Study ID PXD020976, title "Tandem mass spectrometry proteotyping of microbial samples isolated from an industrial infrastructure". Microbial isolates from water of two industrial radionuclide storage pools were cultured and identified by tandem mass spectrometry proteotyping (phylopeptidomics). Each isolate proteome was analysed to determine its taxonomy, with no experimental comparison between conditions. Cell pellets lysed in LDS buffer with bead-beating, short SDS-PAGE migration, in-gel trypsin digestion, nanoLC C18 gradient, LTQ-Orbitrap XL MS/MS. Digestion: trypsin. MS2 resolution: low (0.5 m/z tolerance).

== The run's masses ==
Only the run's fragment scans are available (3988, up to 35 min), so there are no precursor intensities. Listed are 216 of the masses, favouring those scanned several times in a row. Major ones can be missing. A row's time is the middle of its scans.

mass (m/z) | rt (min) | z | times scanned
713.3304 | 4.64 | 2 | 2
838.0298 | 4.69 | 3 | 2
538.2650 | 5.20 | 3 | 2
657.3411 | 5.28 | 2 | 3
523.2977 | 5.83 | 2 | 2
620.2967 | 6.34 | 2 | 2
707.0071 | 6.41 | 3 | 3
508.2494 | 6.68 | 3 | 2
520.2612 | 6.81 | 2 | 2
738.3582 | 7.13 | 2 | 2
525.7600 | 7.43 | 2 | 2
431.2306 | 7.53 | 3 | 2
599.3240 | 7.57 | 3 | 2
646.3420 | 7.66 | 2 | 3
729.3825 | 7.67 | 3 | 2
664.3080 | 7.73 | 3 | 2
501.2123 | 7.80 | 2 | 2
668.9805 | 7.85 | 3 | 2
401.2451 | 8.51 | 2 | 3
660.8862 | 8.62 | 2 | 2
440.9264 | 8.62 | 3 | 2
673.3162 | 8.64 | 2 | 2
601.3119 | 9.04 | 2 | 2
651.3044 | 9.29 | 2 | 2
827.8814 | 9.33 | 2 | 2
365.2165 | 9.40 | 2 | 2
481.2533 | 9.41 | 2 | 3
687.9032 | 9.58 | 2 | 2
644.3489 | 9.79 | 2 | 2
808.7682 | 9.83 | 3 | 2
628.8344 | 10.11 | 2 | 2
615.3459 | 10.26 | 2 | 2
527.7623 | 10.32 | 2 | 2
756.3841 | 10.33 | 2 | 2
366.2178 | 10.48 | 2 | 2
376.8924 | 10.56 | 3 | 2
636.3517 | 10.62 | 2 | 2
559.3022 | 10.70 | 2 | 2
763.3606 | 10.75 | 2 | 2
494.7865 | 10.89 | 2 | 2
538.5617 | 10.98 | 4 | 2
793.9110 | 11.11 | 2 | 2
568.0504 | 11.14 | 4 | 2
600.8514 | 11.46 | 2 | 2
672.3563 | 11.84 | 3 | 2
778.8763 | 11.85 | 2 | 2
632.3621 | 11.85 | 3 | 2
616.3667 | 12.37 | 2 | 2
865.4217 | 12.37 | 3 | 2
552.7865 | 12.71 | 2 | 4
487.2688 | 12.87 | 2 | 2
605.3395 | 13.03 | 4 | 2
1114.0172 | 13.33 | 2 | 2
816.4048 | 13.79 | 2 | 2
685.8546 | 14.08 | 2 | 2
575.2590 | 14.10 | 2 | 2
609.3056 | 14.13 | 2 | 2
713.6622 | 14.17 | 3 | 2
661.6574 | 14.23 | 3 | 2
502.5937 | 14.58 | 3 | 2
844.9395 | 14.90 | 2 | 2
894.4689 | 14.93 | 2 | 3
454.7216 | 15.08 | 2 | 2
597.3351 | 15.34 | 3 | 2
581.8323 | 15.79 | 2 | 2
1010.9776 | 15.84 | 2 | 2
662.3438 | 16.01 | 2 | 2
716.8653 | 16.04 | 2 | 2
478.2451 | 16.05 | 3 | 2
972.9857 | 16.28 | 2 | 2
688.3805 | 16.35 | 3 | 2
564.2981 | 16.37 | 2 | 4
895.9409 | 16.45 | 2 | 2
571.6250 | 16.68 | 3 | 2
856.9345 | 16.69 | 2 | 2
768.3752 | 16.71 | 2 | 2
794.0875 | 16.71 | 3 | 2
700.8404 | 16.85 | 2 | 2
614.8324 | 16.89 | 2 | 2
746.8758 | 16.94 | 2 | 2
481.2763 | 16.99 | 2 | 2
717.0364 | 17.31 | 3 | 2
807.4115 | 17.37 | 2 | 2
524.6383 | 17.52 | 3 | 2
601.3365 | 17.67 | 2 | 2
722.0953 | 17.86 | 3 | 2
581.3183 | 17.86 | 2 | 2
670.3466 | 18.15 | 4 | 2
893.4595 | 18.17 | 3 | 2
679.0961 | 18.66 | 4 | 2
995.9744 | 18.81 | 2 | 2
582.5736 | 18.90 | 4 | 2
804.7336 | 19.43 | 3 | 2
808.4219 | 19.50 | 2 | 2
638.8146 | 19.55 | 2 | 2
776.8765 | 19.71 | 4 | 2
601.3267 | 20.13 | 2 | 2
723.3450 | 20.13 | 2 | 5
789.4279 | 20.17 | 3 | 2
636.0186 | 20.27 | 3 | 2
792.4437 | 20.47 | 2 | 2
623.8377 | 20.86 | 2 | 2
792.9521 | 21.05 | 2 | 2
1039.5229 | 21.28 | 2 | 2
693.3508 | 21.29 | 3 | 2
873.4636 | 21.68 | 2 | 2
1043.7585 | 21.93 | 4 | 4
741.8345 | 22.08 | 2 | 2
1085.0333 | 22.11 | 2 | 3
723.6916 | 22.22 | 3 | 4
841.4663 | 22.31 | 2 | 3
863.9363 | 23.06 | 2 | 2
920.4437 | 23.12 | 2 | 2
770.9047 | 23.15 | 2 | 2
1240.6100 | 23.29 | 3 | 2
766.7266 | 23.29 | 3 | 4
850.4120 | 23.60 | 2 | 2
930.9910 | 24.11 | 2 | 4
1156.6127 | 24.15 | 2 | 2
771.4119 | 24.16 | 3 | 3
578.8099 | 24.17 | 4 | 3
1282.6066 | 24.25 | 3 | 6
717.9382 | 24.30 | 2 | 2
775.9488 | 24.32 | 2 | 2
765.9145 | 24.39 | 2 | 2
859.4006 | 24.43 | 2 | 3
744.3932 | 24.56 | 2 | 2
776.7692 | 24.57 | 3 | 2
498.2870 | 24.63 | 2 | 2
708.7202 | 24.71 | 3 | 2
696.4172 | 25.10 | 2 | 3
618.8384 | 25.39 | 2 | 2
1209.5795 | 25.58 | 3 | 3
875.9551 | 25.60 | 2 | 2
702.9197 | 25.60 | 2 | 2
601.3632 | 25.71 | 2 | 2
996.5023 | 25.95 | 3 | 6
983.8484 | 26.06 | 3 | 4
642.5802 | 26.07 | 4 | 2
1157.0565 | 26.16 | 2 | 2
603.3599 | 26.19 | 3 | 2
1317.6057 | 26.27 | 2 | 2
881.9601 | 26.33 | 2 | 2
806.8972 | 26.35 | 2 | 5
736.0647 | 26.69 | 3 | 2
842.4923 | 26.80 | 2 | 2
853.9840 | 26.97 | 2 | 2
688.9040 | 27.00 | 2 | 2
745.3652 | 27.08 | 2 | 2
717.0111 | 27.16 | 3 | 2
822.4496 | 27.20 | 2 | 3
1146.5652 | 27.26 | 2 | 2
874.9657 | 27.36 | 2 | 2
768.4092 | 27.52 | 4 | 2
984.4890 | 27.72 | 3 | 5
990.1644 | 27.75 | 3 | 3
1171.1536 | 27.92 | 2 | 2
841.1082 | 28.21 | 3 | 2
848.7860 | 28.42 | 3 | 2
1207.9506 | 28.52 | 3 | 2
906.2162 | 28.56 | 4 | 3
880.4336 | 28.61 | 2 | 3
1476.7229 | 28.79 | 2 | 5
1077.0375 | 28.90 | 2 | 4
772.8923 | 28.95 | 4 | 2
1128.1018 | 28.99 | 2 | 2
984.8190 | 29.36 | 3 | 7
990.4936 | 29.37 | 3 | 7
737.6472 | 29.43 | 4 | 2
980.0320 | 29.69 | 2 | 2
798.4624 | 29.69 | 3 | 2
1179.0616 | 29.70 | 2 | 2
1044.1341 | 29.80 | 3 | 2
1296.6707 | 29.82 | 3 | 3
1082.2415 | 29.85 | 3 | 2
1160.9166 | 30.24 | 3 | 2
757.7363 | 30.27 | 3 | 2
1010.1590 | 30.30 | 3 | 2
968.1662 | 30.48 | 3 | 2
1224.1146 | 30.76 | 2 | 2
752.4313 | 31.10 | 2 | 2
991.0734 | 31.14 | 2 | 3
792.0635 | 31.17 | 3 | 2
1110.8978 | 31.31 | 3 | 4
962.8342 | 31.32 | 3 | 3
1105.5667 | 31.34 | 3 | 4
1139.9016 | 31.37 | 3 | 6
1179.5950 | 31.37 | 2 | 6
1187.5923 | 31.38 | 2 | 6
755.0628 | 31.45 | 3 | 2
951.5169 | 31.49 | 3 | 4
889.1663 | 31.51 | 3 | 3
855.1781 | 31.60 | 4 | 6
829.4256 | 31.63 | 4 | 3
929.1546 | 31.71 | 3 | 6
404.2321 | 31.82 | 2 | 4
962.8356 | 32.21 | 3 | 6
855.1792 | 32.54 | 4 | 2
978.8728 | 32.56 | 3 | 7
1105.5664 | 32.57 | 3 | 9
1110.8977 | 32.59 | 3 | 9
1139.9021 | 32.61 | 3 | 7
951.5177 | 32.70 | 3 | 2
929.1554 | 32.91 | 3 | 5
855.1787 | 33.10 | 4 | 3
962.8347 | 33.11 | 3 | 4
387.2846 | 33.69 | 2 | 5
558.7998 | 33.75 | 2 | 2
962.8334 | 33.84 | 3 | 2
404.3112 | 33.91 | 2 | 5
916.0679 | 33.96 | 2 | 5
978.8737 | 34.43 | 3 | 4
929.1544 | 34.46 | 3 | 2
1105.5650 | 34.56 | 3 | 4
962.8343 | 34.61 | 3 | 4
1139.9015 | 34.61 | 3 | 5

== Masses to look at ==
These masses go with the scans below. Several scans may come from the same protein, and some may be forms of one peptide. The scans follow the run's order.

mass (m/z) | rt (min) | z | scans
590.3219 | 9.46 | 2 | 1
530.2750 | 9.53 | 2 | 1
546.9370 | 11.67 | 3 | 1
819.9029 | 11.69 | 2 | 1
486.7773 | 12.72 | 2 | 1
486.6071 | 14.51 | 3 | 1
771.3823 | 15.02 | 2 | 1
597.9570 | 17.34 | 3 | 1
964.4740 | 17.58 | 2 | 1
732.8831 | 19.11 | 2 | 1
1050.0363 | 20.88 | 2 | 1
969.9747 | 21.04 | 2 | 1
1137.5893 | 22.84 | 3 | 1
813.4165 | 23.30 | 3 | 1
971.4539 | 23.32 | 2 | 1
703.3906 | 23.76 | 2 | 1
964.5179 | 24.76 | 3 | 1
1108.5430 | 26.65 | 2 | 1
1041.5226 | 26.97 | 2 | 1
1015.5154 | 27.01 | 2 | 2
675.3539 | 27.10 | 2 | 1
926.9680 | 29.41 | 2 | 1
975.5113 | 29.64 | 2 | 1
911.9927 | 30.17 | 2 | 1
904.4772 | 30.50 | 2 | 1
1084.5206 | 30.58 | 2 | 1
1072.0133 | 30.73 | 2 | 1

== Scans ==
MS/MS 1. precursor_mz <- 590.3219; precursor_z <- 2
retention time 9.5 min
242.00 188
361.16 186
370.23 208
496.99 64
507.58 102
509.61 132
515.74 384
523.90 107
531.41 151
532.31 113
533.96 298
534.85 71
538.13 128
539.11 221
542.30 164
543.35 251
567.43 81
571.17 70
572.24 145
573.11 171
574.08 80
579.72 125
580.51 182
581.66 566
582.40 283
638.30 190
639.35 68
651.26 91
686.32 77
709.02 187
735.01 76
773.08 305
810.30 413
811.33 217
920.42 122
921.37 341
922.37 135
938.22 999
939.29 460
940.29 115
Best hit: LKQGDVFSSAK
Confidence in the match: almost certain
Alternative assignments: none
Source protein: Outer membrane protein assembly factor BamA (bamA, A0A1C0XNA9, Ralstonia pickettii)
Peak identities: 539.11 [y5], 638.30 [y6], 810.30 [y8], 938.22 [y9], 533.96 [y10++], 242.00 [b2], 370.23 [b3], 542.30 [b5], 920.42 [y9-H2O], 921.37 [y9-NH3], 581.66 [precursor-H2O++], 639.35 [y6 isotope], 811.33 [y8 isotope], 922.37 [y9-NH3 isotope], 939.29 [y9 isotope]

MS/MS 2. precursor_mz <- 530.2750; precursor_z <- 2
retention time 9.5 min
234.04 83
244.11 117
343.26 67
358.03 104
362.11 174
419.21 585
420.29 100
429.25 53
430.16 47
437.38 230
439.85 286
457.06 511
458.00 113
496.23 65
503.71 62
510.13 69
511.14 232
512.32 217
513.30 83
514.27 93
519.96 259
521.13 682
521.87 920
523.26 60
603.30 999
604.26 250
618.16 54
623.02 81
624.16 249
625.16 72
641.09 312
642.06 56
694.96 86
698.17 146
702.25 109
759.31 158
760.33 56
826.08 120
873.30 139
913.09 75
Best hit: DANGVAIGGASK
Confidence in the match: almost certain
Alternative assignments: none
Source protein: Outer membrane protein assembly factor BamA (bamA, A0A1C0XNA9, Ralstonia pickettii)
Peak identities: 234.04 [y2], 362.11 [y4], 419.21 [y5], 603.30 [y7], 702.25 [y8], 759.31 [y9], 873.30 [y10], 437.38 [y10++], 358.03 [b4], 457.06 [b5], 641.09 [b7], 698.17 [b8], 510.13 [b6-H2O], 511.14 [b6-NH3], 624.16 [b7-NH3], 521.13 [precursor-H2O++], 420.29 [y5 isotope], 458.00 [b5 isotope], 604.26 [y7 isotope], 625.16 [b7-NH3 isotope], 642.06 [b7 isotope], 760.33 [y9 isotope]

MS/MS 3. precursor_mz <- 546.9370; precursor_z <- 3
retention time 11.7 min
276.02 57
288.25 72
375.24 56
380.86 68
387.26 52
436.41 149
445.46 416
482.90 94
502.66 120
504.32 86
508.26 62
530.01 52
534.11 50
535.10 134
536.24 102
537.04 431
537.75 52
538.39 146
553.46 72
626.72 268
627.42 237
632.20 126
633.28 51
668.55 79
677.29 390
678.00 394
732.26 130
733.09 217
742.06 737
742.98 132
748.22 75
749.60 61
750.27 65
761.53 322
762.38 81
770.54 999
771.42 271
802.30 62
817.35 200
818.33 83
Best hit: VGETFTDEKGAESIR
Confidence in the match: almost certain
Alternative assignments: none
Source protein: Outer membrane protein assembly factor BamA (bamA, A0A1C0XNA9, Ralstonia pickettii)
Peak identities: 288.25 [y2], 375.24 [y3], 504.32 [y4], 632.20 [y6], 380.86 [y7++], 445.46 [y8++], 502.66 [y9++], 553.46 [y10++], 626.72 [y11++], 677.29 [y12++], 742.06 [y13++], 770.54 [y14++], 387.26 [b4], 534.11 [b5], 750.27 [b7], 436.41 [y8-H2O++], 761.53 [y14-H2O++], 733.09 [b14++ or y13-H2O++], 633.28 [y6 isotope]

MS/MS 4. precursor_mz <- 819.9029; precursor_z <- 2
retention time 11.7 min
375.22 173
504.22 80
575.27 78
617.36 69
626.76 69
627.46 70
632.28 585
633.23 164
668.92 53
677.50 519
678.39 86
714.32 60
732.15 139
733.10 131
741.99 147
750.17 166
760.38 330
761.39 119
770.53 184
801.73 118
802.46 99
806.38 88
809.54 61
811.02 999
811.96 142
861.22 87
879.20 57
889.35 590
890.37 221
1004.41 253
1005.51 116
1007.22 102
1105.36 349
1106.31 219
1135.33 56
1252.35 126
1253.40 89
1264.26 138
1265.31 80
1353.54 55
Same neutral mass as scan 3, in a different charge state and at about the same time. The peaks in common include that scan's b7, y3, y4, y6, y11++, y12++, y13++ and y14++.
Best hit: VGETFTDEKGAESIR
Confidence in the match: almost certain
Alternative assignments: none
Source protein: Outer membrane protein assembly factor BamA (bamA, A0A1C0XNA9, Ralstonia pickettii)
Peak identities: 375.22 [y3], 504.22 [y4], 575.27 [y5], 632.28 [y6], 760.38 [y7], 889.35 [y8], 1004.41 [y9], 1105.36 [y10], 1252.35 [y11], 626.76 [y11++], 1353.54 [y12], 677.50 [y12++], 741.99 [y13++], 770.53 [y14++], 750.17 [b7], 879.20 [b8], 1007.22 [b9], 1135.33 [b11], 1264.26 [b12], 617.36 [b6-H2O], 732.15 [b7-H2O], 861.22 [b8-H2O], 811.02 [precursor-H2O++], 633.23 [y6 isotope], 761.39 [y7 isotope], 890.37 [y8 isotope], 1005.51 [y9 isotope], 1106.31 [y10 isotope], 1253.40 [y11 isotope], 1265.31 [b12 isotope]

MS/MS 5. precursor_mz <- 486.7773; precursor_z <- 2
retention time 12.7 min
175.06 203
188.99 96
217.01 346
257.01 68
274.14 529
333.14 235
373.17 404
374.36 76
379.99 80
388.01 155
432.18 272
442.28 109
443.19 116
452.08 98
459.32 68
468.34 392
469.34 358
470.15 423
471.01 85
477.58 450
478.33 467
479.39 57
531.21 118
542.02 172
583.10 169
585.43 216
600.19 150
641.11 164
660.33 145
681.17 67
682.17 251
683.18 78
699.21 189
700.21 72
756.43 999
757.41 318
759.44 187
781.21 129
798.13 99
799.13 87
Best hit: SEGNVLVVR
Confidence in the match: almost certain
Alternative assignments: none
Source protein: Outer membrane protein assembly factor BamA (bamA, A0A1C0XNA9, Ralstonia pickettii)
Peak identities: 175.06 [y1], 274.14 [y2], 373.17 [y3], 585.43 [y5], 756.43 [y7], 443.19 [y8++], 217.01 [b2], 388.01 [b4], 600.19 [b6], 699.21 [b7], 470.15 [b5-NH3], 681.17 [b7-H2O], 188.99 [a2], 477.58 [precursor-H2O++], 374.36 [y3 isotope], 471.01 [b5-NH3 isotope], 700.21 [b7 isotope], 757.41 [y7 isotope]

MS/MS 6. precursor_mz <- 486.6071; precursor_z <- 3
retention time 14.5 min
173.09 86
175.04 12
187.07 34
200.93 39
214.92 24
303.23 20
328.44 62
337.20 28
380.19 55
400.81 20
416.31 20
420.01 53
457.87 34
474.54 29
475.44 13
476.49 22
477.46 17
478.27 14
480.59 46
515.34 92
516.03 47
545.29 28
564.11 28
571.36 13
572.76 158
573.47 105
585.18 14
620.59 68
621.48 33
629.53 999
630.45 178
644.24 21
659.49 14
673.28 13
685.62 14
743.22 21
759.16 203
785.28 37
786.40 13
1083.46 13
Best hit: SLIDRAEQEIKR
Confidence in the match: almost certain
Alternative assignments: none
Source protein: Outer membrane protein assembly factor BamA (bamA, A0A1C0XNA9, Ralstonia pickettii)
Peak identities: 545.29 [y4], 337.20 [y5++], 515.34 [y8++], 572.76 [y9++], 629.53 [y10++], 420.01 [y10+++], 200.93 [b2], 785.28 [b7], 173.09 [a2], 480.59 [precursor-H2O+++], 786.40 [b7 isotope]

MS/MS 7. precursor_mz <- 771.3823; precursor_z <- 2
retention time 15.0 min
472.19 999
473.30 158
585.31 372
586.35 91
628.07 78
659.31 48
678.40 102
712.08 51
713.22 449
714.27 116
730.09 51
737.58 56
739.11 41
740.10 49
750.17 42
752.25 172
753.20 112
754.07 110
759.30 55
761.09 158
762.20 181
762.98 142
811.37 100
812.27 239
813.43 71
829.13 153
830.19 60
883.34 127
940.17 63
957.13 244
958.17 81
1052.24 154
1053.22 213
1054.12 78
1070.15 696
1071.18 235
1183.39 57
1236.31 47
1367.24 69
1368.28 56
Best hit: DATAGNEAVQLPAER
Confidence in the match: almost certain
Alternative assignments: none
Source protein: LysM peptidoglycan-binding domain-containing protein (DEE74_12525, A0A2P4RGD9, Ralstonia pickettii)
Peak identities: 472.19 [y4], 585.31 [y5], 713.22 [y6], 812.27 [y7], 883.34 [y8], 1183.39 [y11], 678.40 [y13++], 659.31 [b7], 730.09 [b8], 829.13 [b9], 957.13 [b10], 1070.15 [b11], 1367.24 [b14], 1236.31 [y12-H2O], 712.08 [b8-H2O], 811.37 [b9-H2O], 940.17 [b10-NH3], 1052.24 [b11-H2O], 1053.22 [b11-NH3], 762.20 [precursor-H2O++], 473.30 [y4 isotope], 586.35 [y5 isotope], 714.27 [y6 isotope], 813.43 [y7 isotope], 830.19 [b9 isotope], 958.17 [b10 isotope], 1054.12 [b11-NH3 isotope], 1071.18 [b11 isotope], 1368.28 [b14 isotope]

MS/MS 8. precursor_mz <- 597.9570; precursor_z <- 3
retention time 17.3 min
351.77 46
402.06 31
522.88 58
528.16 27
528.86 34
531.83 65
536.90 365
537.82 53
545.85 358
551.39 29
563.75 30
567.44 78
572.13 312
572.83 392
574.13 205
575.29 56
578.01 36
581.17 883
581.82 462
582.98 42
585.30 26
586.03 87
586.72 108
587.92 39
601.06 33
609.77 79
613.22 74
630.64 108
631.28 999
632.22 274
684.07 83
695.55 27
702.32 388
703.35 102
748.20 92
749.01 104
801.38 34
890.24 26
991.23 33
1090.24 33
Best hit: none found

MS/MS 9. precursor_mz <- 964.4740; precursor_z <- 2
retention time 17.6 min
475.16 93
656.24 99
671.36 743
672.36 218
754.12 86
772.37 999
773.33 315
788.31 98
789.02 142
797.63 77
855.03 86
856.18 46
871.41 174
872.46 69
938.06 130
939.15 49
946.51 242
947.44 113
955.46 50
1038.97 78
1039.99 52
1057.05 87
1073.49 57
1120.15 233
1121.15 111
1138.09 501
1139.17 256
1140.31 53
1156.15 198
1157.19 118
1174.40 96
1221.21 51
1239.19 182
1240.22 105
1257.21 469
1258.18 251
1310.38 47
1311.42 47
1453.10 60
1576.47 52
Best hit: GYYAAEVTTTVTPVDANR
Confidence in the match: highly likely
Alternative assignments: none
Source protein: Outer membrane protein assembly factor BamA (bamA, A0A1C0XNA9, Ralstonia pickettii)
Peak identities: 475.16 [y4], 671.36 [y6], 772.37 [y7], 871.41 [y8], 1073.49 [y10], 1174.40 [y11], 754.12 [b7], 855.03 [b8], 1057.05 [b10], 1156.15 [b11], 1257.21 [b12], 938.06 [b9-H2O], 672.36 [y6 isotope], 773.33 [y7 isotope], 856.18 [b8 isotope], 872.46 [y8 isotope], 939.15 [b9-H2O isotope], 1157.19 [b11 isotope], 1258.18 [b12 isotope]

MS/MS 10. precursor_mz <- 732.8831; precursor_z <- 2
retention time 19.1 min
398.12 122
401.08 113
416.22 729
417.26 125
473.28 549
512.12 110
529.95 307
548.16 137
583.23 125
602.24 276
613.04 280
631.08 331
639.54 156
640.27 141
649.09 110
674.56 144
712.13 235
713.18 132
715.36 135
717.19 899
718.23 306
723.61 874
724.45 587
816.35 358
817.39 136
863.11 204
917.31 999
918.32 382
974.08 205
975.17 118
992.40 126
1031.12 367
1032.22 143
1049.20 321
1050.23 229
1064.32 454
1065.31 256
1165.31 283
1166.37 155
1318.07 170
Best hit: VSITFTVDEGPTAK
Confidence in the match: almost certain
Alternative assignments: none
Source protein: Outer membrane protein assembly factor BamA (bamA, A0A1C0XNA9, Ralstonia pickettii)
Peak identities: 416.22 [y4], 473.28 [y5], 602.24 [y6], 717.19 [y7], 816.35 [y8], 917.31 [y9], 1064.32 [y10], 1165.31 [y11], 583.23 [y11++], 401.08 [b4], 548.16 [b5], 649.09 [b6], 863.11 [b8], 992.40 [b9], 1049.20 [b10], 398.12 [y4-H2O], 723.61 [precursor-H2O++], 417.26 [y4 isotope], 718.23 [y7 isotope], 817.39 [y8 isotope], 918.32 [y9 isotope], 1050.23 [b10 isotope], 1065.31 [y10 isotope], 1166.37 [y11 isotope]

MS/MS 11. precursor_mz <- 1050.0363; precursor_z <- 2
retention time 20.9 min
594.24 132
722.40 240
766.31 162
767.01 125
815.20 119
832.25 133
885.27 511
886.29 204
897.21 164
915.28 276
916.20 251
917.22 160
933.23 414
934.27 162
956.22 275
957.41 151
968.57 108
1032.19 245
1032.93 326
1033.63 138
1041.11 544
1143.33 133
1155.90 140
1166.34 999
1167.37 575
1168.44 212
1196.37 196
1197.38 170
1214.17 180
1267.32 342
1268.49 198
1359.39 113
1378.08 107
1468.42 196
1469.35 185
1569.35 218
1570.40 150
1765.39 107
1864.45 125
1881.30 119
Best hit: TTIDVTSNTPLAYQNYVAK
Confidence in the match: highly likely
Alternative assignments: none
Source protein: Outer membrane protein assembly factor BamA (bamA, A0A1C0XNA9, Ralstonia pickettii)
Peak identities: 594.24 [y5], 885.27 [y7], 956.22 [y8], 1166.34 [y10], 1267.32 [y11], 1468.42 [y13], 1569.35 [y14], 832.25 [b8], 933.23 [b9], 1143.33 [b11], 1214.17 [b12], 815.20 [b8-NH3], 915.28 [b9-H2O], 1196.37 [b12-H2O], 1359.39 [b13-H2O], 1041.11 [precursor-H2O++], 886.29 [y7 isotope], 934.27 [b9 isotope], 957.41 [y8 isotope], 1167.37 [y10 isotope], 1268.49 [y11 isotope], 1469.35 [y13 isotope], 1570.40 [y14 isotope]

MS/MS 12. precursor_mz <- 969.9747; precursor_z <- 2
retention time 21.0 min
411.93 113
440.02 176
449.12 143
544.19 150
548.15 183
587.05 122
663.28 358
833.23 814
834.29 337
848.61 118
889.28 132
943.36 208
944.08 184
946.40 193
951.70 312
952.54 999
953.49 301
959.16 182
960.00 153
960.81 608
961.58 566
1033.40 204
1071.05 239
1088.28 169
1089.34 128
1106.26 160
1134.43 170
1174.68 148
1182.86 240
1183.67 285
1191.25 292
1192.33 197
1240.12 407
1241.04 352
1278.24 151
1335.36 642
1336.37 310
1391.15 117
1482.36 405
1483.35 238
Best hit: QDNVFGSGTSLGLDVNTSK
Confidence in the match: almost certain
Alternative assignments: none
Source protein: Outer membrane protein assembly factor BamA (bamA, A0A1C0XNA9, Ralstonia pickettii)
Peak identities: 449.12 [y4], 548.15 [y5], 663.28 [y6], 833.23 [y8], 946.40 [y9], 1033.40 [y10], 1134.43 [y11], 1191.25 [y12], 1335.36 [y14], 1482.36 [y15], 848.61 [y17++], 1106.26 [b11], 440.02 [b4-NH3], 587.05 [b5-NH3], 889.28 [b9-NH3], 1088.28 [b11-H2O], 960.81 [precursor-H2O++], 834.29 [y8 isotope], 1192.33 [y12 isotope], 1336.37 [y14 isotope], 1483.35 [y15 isotope]

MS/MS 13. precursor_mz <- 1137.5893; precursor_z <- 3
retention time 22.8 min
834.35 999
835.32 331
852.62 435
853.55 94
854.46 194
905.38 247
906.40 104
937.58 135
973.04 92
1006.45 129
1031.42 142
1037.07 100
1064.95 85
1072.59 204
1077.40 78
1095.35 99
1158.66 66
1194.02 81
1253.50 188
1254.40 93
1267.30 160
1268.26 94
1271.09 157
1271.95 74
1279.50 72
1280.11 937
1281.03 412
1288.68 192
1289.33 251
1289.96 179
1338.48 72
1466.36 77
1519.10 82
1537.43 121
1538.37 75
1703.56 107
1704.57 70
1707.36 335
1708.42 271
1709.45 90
Best hit: TVTPAQQAQAVTAAQAGIPEAELSATAPAQYTVR
Confidence in the match: highly likely
Alternative assignments: none
Source protein: LysM peptidoglycan-binding domain-containing protein (DEE74_12525, A0A2P4RGD9, Ralstonia pickettii)
Peak identities: 834.35 [y7], 905.38 [y8], 1006.45 [y9], 1703.56 [y16], 852.62 [y16++], 937.58 [y18++], 973.04 [y19++], 1037.07 [y20++], 1072.59 [y21++], 1095.35 [b11], 1267.30 [b13], 1338.48 [b14], 1466.36 [b15], 1537.43 [b16], 854.46 [b18++], 1253.50 [b26++], 1289.33 [b27++], 1519.10 [b31++], 1194.02 [b25-H2O++], 1280.11 [b27-H2O++], 835.32 [y7 isotope], 906.40 [y8 isotope], 1268.26 [b13 isotope], 1538.37 [b16 isotope], 1704.57 [y16 isotope]

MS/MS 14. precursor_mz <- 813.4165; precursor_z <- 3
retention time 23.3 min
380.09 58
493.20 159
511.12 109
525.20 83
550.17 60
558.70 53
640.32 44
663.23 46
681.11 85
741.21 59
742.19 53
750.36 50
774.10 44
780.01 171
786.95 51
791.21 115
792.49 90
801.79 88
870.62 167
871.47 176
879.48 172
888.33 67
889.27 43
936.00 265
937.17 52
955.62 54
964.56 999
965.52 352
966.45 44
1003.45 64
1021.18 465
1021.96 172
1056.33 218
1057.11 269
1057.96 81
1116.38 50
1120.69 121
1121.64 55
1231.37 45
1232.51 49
Best hit: TPGAALGLQPSTLDLDFTDHGGVR
Confidence in the match: almost certain
Alternative assignments: none
Source protein: Glucose-6-phosphate 1-dehydrogenase (zwf, A0A2N4TRZ2, Ralstonia pickettii)
Peak identities: 525.20 [y5], 640.32 [y6], 741.21 [y7], 888.33 [y8], 1003.45 [y9], 1116.38 [y10], 558.70 [y10++], 1231.37 [y11], 879.48 [y16++], 936.00 [y17++], 964.56 [y18++], 1021.18 [y19++], 1056.33 [y20++], 1120.69 [y22++], 780.01 [y23+++], 511.12 [b6], 380.09 [b5-H2O], 493.20 [b6-H2O], 550.17 [b7-H2O], 663.23 [b8-H2O], 791.21 [b9-H2O], 681.11 [b8 or y19+++]

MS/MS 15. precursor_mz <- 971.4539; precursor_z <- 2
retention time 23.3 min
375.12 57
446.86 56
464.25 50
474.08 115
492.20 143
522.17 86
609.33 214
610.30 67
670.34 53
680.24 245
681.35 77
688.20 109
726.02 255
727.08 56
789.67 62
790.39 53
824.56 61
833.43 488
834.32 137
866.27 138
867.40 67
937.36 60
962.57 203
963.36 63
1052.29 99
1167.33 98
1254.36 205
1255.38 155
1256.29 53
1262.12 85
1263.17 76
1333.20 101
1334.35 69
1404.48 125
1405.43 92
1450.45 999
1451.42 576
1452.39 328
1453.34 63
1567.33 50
Best hit: LYSGAPVSDDAWASFAER
Confidence in the match: almost certain
Alternative assignments: none
Source protein: Glucose-6-phosphate 1-dehydrogenase (zwf, A0A2N4TRZ2, Ralstonia pickettii)
Peak identities: 375.12 [y3], 522.17 [y4], 609.33 [y5], 680.24 [y6], 866.27 [y7], 937.36 [y8], 1052.29 [y9], 1167.33 [y10], 1254.36 [y11], 1450.45 [y13], 726.02 [y13++], 789.67 [y15++], 833.43 [y16++], 492.20 [b5], 688.20 [b7], 1262.12 [b12], 1333.20 [b13], 1567.33 [b15], 474.08 [b5-H2O], 670.34 [b7-H2O], 464.25 [a5], 962.57 [precursor-H2O++], 610.30 [y5 isotope], 681.35 [y6 isotope], 867.40 [y7 isotope], 1255.38 [y11 isotope], 1263.17 [b12 isotope], 1334.35 [b13 isotope], 1451.42 [y13 isotope]

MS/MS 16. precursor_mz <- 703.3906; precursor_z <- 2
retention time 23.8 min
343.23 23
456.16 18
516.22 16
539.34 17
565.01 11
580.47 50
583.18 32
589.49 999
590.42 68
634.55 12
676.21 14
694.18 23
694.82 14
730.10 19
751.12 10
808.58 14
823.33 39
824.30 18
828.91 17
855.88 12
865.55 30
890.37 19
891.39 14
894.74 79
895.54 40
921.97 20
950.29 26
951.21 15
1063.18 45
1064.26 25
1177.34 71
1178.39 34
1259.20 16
Best hit: VEPGTVFGYLPVK
Confidence in the match: almost certain
Alternative assignments: none
Source protein: Outer membrane protein assembly factor BamA (bamA, A0A1C0XNA9, Ralstonia pickettii)
Peak identities: 343.23 [y3], 823.33 [y7], 1177.34 [y11], 589.49 [y11++], 583.18 [b6], 950.29 [b9], 694.18 [precursor-H2O++], 824.30 [y7 isotope], 951.21 [b9 isotope], 1178.39 [y11 isotope]

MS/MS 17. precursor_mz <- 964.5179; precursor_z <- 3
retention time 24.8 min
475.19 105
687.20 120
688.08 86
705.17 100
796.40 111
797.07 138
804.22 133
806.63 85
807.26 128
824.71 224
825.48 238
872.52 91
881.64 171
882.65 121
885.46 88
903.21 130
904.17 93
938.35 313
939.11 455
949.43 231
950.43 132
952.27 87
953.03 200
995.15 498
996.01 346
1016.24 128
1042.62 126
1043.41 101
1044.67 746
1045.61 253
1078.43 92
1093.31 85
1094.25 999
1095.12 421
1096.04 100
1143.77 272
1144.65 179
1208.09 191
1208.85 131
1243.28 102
Best hit: FGGTDQVVVLNIGSQQGLEPGHVLSLAR
Confidence in the match: highly likely
Alternative assignments: none
Source protein: LysM peptidoglycan-binding domain-containing protein (DEE74_12525, A0A2P4RGD9, Ralstonia pickettii)
Peak identities: 949.43 [y9], 475.19 [y9++], 1078.43 [y10], 796.40 [y15++], 824.71 [y16++], 881.64 [y17++], 938.35 [y18++], 995.15 [y19++], 1044.67 [y20++], 1094.25 [y21++], 1143.77 [y22++], 1208.09 [y23++], 705.17 [b7], 804.22 [b8], 903.21 [b9], 1016.24 [b10], 687.20 [b7-H2O], 904.17 [b9 isotope], 950.43 [y9 isotope]

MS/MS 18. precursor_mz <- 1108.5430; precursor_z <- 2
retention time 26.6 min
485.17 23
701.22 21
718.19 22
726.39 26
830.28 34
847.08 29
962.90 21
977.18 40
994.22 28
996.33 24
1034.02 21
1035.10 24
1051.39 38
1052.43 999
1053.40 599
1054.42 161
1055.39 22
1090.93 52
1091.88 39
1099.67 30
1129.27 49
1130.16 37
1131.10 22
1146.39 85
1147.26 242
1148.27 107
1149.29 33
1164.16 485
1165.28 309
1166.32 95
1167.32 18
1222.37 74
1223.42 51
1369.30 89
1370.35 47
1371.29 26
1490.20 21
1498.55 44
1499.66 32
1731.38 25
Best hit: YQQANLEFGIPGGDLQYFR
Confidence in the match: highly likely
Alternative assignments: none
Source protein: Outer membrane protein assembly factor BamA (bamA, A0A1C0XNA9, Ralstonia pickettii)
Peak identities: 485.17 [y3], 726.39 [y5], 1052.43 [y9], 1222.37 [y11], 1369.30 [y12], 1498.55 [y13], 962.90 [y17++], 718.19 [b6], 847.08 [b7], 994.22 [b8], 1051.39 [b9], 1164.16 [b10], 1035.10 [y9-NH3], 701.22 [b6-NH3], 830.28 [b7-NH3], 977.18 [b8-NH3], 1146.39 [b10-H2O], 1147.26 [b10-NH3 or y10-H2O], 1053.40 [y9 isotope], 1223.42 [y11 isotope], 1370.35 [y12 isotope], 1499.66 [y13 isotope]

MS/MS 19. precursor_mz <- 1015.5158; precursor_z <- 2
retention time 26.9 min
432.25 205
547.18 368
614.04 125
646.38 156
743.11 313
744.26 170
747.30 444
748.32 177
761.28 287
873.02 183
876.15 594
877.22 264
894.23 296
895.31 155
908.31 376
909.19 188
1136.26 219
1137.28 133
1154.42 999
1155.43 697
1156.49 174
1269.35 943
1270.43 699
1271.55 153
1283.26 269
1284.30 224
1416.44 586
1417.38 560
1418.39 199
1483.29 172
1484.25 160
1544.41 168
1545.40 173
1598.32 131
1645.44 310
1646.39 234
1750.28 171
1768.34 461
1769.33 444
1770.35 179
Best hit: TIAVTQFDPYFTVDGISR
Confidence in the match: almost certain
Alternative assignments: none
Source protein: Outer membrane protein assembly factor BamA (bamA, A0A1C0XNA9, Ralstonia pickettii)
Peak identities: 432.25 [y4], 547.18 [y5], 646.38 [y6], 747.30 [y7], 894.23 [y8], 1154.42 [y10], 1269.35 [y11], 1416.44 [y12], 1544.41 [y13], 1645.44 [y14], 873.02 [y15++], 908.31 [y16++], 614.04 [b6], 761.28 [b7], 876.15 [b8], 1136.26 [b10], 1283.26 [b11], 1483.29 [b13], 1598.32 [b14], 743.11 [b7-H2O], 748.32 [y7 isotope], 877.22 [b8 isotope], 895.31 [y8 isotope], 1137.28 [b10 isotope], 1155.43 [y10 isotope], 1270.43 [y11 isotope], 1284.30 [b11 isotope], 1417.38 [y12 isotope], 1484.25 [b13 isotope], 1545.40 [y13 isotope], 1646.39 [y14 isotope]

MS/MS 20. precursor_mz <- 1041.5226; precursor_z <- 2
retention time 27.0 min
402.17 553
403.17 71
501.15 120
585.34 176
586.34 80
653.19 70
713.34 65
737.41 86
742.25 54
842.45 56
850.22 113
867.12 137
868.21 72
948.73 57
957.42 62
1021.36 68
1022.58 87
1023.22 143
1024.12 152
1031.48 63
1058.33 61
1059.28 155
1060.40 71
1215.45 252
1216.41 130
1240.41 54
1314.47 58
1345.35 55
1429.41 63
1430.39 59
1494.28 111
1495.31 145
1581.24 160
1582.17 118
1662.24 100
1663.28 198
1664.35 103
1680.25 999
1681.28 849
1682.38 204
Best hit: DYFNLDVGVDTTQIVPASK
Confidence in the match: highly likely
Alternative assignments: none
Source protein: 2-isopropylmalate synthase (leuA_2, A0ABM9ISS1, Ralstonia pickettii)
Peak identities: 402.17 [y4], 501.15 [y5], 742.25 [y7], 1059.28 [y10], 1215.45 [y12], 1314.47 [y13], 1429.41 [y14], 653.19 [b5], 867.12 [b7], 1023.22 [b9], 850.22 [b7-NH3], 403.17 [y4 isotope], 868.21 [b7 isotope], 1060.40 [y10 isotope], 1216.41 [y12 isotope], 1430.39 [y14 isotope]

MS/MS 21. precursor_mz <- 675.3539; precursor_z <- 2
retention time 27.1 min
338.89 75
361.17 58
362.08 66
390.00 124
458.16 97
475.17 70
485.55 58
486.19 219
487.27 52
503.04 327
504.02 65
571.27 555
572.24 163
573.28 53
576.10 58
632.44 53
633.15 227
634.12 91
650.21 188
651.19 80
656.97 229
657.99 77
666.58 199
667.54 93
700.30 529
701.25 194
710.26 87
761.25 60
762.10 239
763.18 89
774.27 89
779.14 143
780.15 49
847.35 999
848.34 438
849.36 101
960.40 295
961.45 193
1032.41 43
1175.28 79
Best hit: FGNALFEPLWR
Confidence in the match: almost certain
Alternative assignments: none
Source protein: Glucose-6-phosphate 1-dehydrogenase (zwf, A0A2N4TRZ2, Ralstonia pickettii)
Peak identities: 361.17 [y2], 571.27 [y4], 700.30 [y5], 847.35 [y6], 960.40 [y7], 390.00 [b4], 503.04 [b5], 650.21 [b6], 779.14 [b7], 486.19 [b5-NH3], 633.15 [b6-NH3], 761.25 [b7-H2O], 362.08 [a4], 475.17 [a5], 487.27 [b5-NH3 isotope], 504.02 [b5 isotope], 572.24 [y4 isotope], 634.12 [b6-NH3 isotope], 651.19 [b6 isotope], 701.25 [y5 isotope], 780.15 [b7 isotope], 848.34 [y6 isotope], 961.45 [y7 isotope]

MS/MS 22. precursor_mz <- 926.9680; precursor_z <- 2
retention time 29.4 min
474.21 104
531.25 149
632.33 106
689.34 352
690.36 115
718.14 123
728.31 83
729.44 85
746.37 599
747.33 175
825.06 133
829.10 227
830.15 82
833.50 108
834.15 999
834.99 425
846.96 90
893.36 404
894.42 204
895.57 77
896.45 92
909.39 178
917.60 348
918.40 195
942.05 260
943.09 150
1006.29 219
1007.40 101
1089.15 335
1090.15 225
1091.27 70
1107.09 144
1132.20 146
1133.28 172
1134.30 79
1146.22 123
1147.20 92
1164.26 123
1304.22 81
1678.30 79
Best hit: SVPAFDMVLFGGTGDLAR
Confidence in the match: highly likely
Alternative assignments: none
Source protein: Glucose-6-phosphate 1-dehydrogenase (zwf, A0A2N4TRZ2, Ralstonia pickettii)
Peak identities: 474.21 [y4], 531.25 [y5], 632.33 [y6], 689.34 [y7], 746.37 [y8], 893.36 [y9], 1006.29 [y10], 834.15 [y16++], 1164.26 [b11], 728.31 [y8-H2O], 825.06 [y16-H2O++], 917.60 [precursor-H2O++], 690.36 [y7 isotope], 747.33 [y8 isotope], 894.42 [y9 isotope], 1007.40 [y10 isotope]

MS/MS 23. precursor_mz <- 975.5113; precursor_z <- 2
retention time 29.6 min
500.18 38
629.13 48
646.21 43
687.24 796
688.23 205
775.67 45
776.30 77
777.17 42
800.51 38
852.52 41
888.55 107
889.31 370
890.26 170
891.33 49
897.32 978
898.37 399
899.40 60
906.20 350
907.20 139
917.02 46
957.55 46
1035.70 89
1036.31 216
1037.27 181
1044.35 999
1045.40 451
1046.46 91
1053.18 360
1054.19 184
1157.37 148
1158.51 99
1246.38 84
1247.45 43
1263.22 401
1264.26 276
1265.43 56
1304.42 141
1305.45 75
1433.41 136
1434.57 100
Best hit: FVGNVEFIFPLPGSGVDR
Confidence in the match: highly likely
Alternative assignments: none
Source protein: Outer membrane protein assembly factor BamA (bamA, A0A1C0XNA9, Ralstonia pickettii)
Peak identities: 687.24 [y7], 897.32 [y9], 1044.35 [y10], 1157.37 [y11], 1304.42 [y12], 1433.41 [y13], 852.52 [y16++], 646.21 [b6], 906.20 [b8], 1053.18 [b9], 1263.22 [b11], 500.18 [b5-NH3], 629.13 [b6-NH3], 776.30 [b7-NH3], 889.31 [b8-NH3], 1036.31 [b9-NH3], 1246.38 [b11-NH3], 688.23 [y7 isotope], 777.17 [b7-NH3 isotope], 890.26 [b8-NH3 isotope], 898.37 [y9 isotope], 907.20 [b8 isotope], 1037.27 [b9-NH3 isotope], 1045.40 [y10 isotope], 1054.19 [b9 isotope], 1158.51 [y11 isotope], 1247.45 [b11-NH3 isotope], 1264.26 [b11 isotope], 1305.45 [y12 isotope], 1434.57 [y13 isotope]

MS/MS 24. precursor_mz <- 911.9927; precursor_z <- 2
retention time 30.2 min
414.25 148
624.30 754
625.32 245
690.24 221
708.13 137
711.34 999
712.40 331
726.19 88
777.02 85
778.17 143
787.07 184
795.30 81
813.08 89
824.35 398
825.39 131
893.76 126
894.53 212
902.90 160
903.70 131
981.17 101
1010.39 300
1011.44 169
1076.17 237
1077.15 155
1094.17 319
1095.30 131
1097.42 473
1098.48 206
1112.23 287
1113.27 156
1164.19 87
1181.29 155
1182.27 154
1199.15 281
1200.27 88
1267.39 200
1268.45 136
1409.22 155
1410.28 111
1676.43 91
Best hit: YSTGFGLSWLSPIGPLK
Confidence in the match: almost certain
Alternative assignments: none
Source protein: Outer membrane protein assembly factor BamA (bamA, A0A1C0XNA9, Ralstonia pickettii)
Peak identities: 414.25 [y4], 624.30 [y6], 711.34 [y7], 824.35 [y8], 1010.39 [y9], 1097.42 [y10], 1267.39 [y12], 787.07 [y15++], 726.19 [b7], 813.08 [b8], 1112.23 [b10], 1199.15 [b11], 1676.43 [b16], 708.13 [b7-H2O], 795.30 [b8-H2O], 981.17 [b9-H2O], 1094.17 [b10-H2O], 1181.29 [b11-H2O], 902.90 [precursor-H2O++], 625.32 [y6 isotope], 712.40 [y7 isotope], 825.39 [y8 isotope], 1011.44 [y9 isotope], 1095.30 [b10-H2O isotope], 1098.48 [y10 isotope], 1113.27 [b10 isotope], 1200.27 [b11 isotope], 1268.45 [y12 isotope]

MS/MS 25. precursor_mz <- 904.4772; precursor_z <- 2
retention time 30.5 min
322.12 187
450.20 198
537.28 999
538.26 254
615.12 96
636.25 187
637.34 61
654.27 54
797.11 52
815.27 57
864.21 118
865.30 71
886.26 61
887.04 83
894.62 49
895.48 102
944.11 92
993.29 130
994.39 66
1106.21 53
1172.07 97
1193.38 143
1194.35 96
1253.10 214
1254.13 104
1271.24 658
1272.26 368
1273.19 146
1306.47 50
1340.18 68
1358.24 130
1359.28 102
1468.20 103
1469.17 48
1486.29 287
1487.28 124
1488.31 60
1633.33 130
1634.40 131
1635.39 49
Best hit: ALSTEISLEDLVSQFR
Confidence in the match: about even
Alternative assignments: AISTEISLEDLVSQFR, about even
Leucine and isoleucine cannot be told apart here.
Source protein: Pilus assembly protein PilO (Rpic_3251, B2UEH3, Ralstonia pickettii)
Peak identities, taking the likeliest candidate: 322.12 [y2], 450.20 [y3], 537.28 [y4], 636.25 [y5], 864.21 [y7], 993.29 [y8], 1106.21 [y9], 1193.38 [y10], 1306.47 [y11], 654.27 [y11++], 615.12 [b6], 815.27 [b8], 944.11 [b9], 1271.24 [b12], 797.11 [b8-H2O], 895.48 [precursor-H2O++], 538.26 [y4 isotope], 637.34 [y5 isotope], 865.30 [y7 isotope], 994.39 [y8 isotope], 1194.35 [y10 isotope], 1272.26 [b12 isotope]

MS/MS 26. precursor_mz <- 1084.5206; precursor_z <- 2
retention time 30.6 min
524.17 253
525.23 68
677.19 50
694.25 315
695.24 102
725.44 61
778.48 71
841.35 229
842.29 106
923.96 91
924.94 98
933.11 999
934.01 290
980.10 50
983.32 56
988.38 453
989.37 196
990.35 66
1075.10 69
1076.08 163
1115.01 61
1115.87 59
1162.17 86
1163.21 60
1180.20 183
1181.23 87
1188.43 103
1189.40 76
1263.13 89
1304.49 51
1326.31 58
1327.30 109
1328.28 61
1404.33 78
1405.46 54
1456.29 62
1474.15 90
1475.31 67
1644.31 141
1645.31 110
Best hit: FGVPFSETDTVFFGIGYER
Confidence in the match: highly likely
Alternative assignments: none
Source protein: Outer membrane protein assembly factor BamA (bamA, A0A1C0XNA9, Ralstonia pickettii)
Peak identities: 524.17 [y4], 694.25 [y6], 841.35 [y7], 988.38 [y8], 1188.43 [y10], 1404.33 [y12], 933.11 [y16++], 980.10 [b9], 1180.20 [b11], 1327.30 [b12], 677.19 [y6-NH3], 923.96 [y16-H2O++], 525.23 [y4 isotope], 695.24 [y6 isotope], 842.29 [y7 isotope], 989.37 [y8 isotope], 1181.23 [b11 isotope], 1189.40 [y10 isotope], 1328.28 [b12 isotope], 1405.46 [y12 isotope]

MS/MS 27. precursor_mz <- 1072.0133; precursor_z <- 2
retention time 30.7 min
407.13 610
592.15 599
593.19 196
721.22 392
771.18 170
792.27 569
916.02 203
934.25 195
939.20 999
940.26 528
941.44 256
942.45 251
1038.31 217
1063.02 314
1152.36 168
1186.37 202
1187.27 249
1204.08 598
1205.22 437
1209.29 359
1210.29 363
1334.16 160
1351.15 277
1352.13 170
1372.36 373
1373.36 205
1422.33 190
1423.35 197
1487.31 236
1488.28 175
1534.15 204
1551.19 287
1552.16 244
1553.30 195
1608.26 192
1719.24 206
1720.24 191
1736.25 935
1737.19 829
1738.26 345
Best hit: LFTFFDYGNVFAEGQPYK
Confidence in the match: almost certain
Alternative assignments: none
Source protein: Outer membrane protein assembly factor BamA (bamA, A0A1C0XNA9, Ralstonia pickettii)
Peak identities: 407.13 [y3], 592.15 [y5], 721.22 [y6], 792.27 [y7], 939.20 [y8], 1038.31 [y9], 1152.36 [y10], 1209.29 [y11], 1372.36 [y12], 1487.31 [y13], 771.18 [b6], 934.25 [b7], 1422.33 [b12], 1186.37 [b10-H2O], 1187.27 [b10-NH3], 1063.02 [precursor-H2O++], 593.19 [y5 isotope], 940.26 [y8 isotope], 1373.36 [y12 isotope], 1423.35 [b12 isotope], 1488.28 [y13 isotope]

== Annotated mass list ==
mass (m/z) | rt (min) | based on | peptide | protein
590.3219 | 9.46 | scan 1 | LKQGDVFSSAK | bamA
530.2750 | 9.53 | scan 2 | DANGVAIGGASK | bamA
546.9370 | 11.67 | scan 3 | VGETFTDEKGAESIR | bamA
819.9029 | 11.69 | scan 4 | VGETFTDEKGAESIR | bamA
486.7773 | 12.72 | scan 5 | SEGNVLVVR | bamA
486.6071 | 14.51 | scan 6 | SLIDRAEQEIKR | bamA
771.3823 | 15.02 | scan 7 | DATAGNEAVQLPAER | LysM peptidoglycan-binding domain-containing protein (A0A2P4RGD9)
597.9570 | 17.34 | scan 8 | unlabelled | -
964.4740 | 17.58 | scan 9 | GYYAAEVTTTVTPVDANR | bamA
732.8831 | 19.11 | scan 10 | VSITFTVDEGPTAK | bamA
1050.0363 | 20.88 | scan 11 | TTIDVTSNTPLAYQNYVAK | bamA
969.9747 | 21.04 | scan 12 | QDNVFGSGTSLGLDVNTSK | bamA
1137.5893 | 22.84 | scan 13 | TVTPAQQAQAVTAAQAGIPEAELSATAPAQYTVR | LysM peptidoglycan-binding domain-containing protein (A0A2P4RGD9)
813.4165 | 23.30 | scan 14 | TPGAALGLQPSTLDLDFTDHGGVR | zwf
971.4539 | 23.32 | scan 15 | LYSGAPVSDDAWASFAER | zwf
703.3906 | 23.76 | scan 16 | VEPGTVFGYLPVK | bamA
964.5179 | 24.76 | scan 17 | FGGTDQVVVLNIGSQQGLEPGHVLSLAR | LysM peptidoglycan-binding domain-containing protein (A0A2P4RGD9)
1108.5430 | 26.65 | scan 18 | YQQANLEFGIPGGDLQYFR | bamA
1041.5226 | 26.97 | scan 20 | DYFNLDVGVDTTQIVPASK | 2-isopropylmalate synthase (A0ABM9ISS1)
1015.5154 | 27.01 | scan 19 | TIAVTQFDPYFTVDGISR | bamA
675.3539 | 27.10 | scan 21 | FGNALFEPLWR | zwf
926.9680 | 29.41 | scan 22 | SVPAFDMVLFGGTGDLAR | zwf
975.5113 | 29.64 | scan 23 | FVGNVEFIFPLPGSGVDR | bamA
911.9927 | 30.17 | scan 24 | YSTGFGLSWLSPIGPLK | bamA
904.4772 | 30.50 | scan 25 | ALSTEISLEDLVSQFR (I or L uncertain) | Pilus assembly protein PilO (B2UEH3)
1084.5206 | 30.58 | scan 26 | FGVPFSETDTVFFGIGYER | bamA
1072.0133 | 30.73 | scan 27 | LFTFFDYGNVFAEGQPYK | bamA

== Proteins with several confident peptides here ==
- Scans 1, 2, 3, 4, 5, 6, 9, 10, 11, 12, 16, 18, 19, 23, 24, 26 and 27: 16 peptides of Outer membrane protein assembly factor BamA (bamA, A0A1C0XNA9, Ralstonia pickettii). These scans cover residues 43-70, 85-93, 134-145, 151-182, 296-306, 452-470, 474-491, 522-559, 589-607, 667-696, 700-717 and 723-739 of its 765 residues.
- Scans 7, 13 and 17: 3 peptides of LysM peptidoglycan-binding domain-containing protein (DEE74_12525, A0A2P4RGD9, Ralstonia pickettii). These scans cover residues 41-74, 308-335 and 342-356 of its 395 residues.
- Scans 14, 15, 21 and 22: 4 peptides of Glucose-6-phosphate 1-dehydrogenase (zwf, A0A2N4TRZ2, Ralstonia pickettii). These scans cover residues 2-19, 68-85, 193-203 and 391-414 of its 489 residues.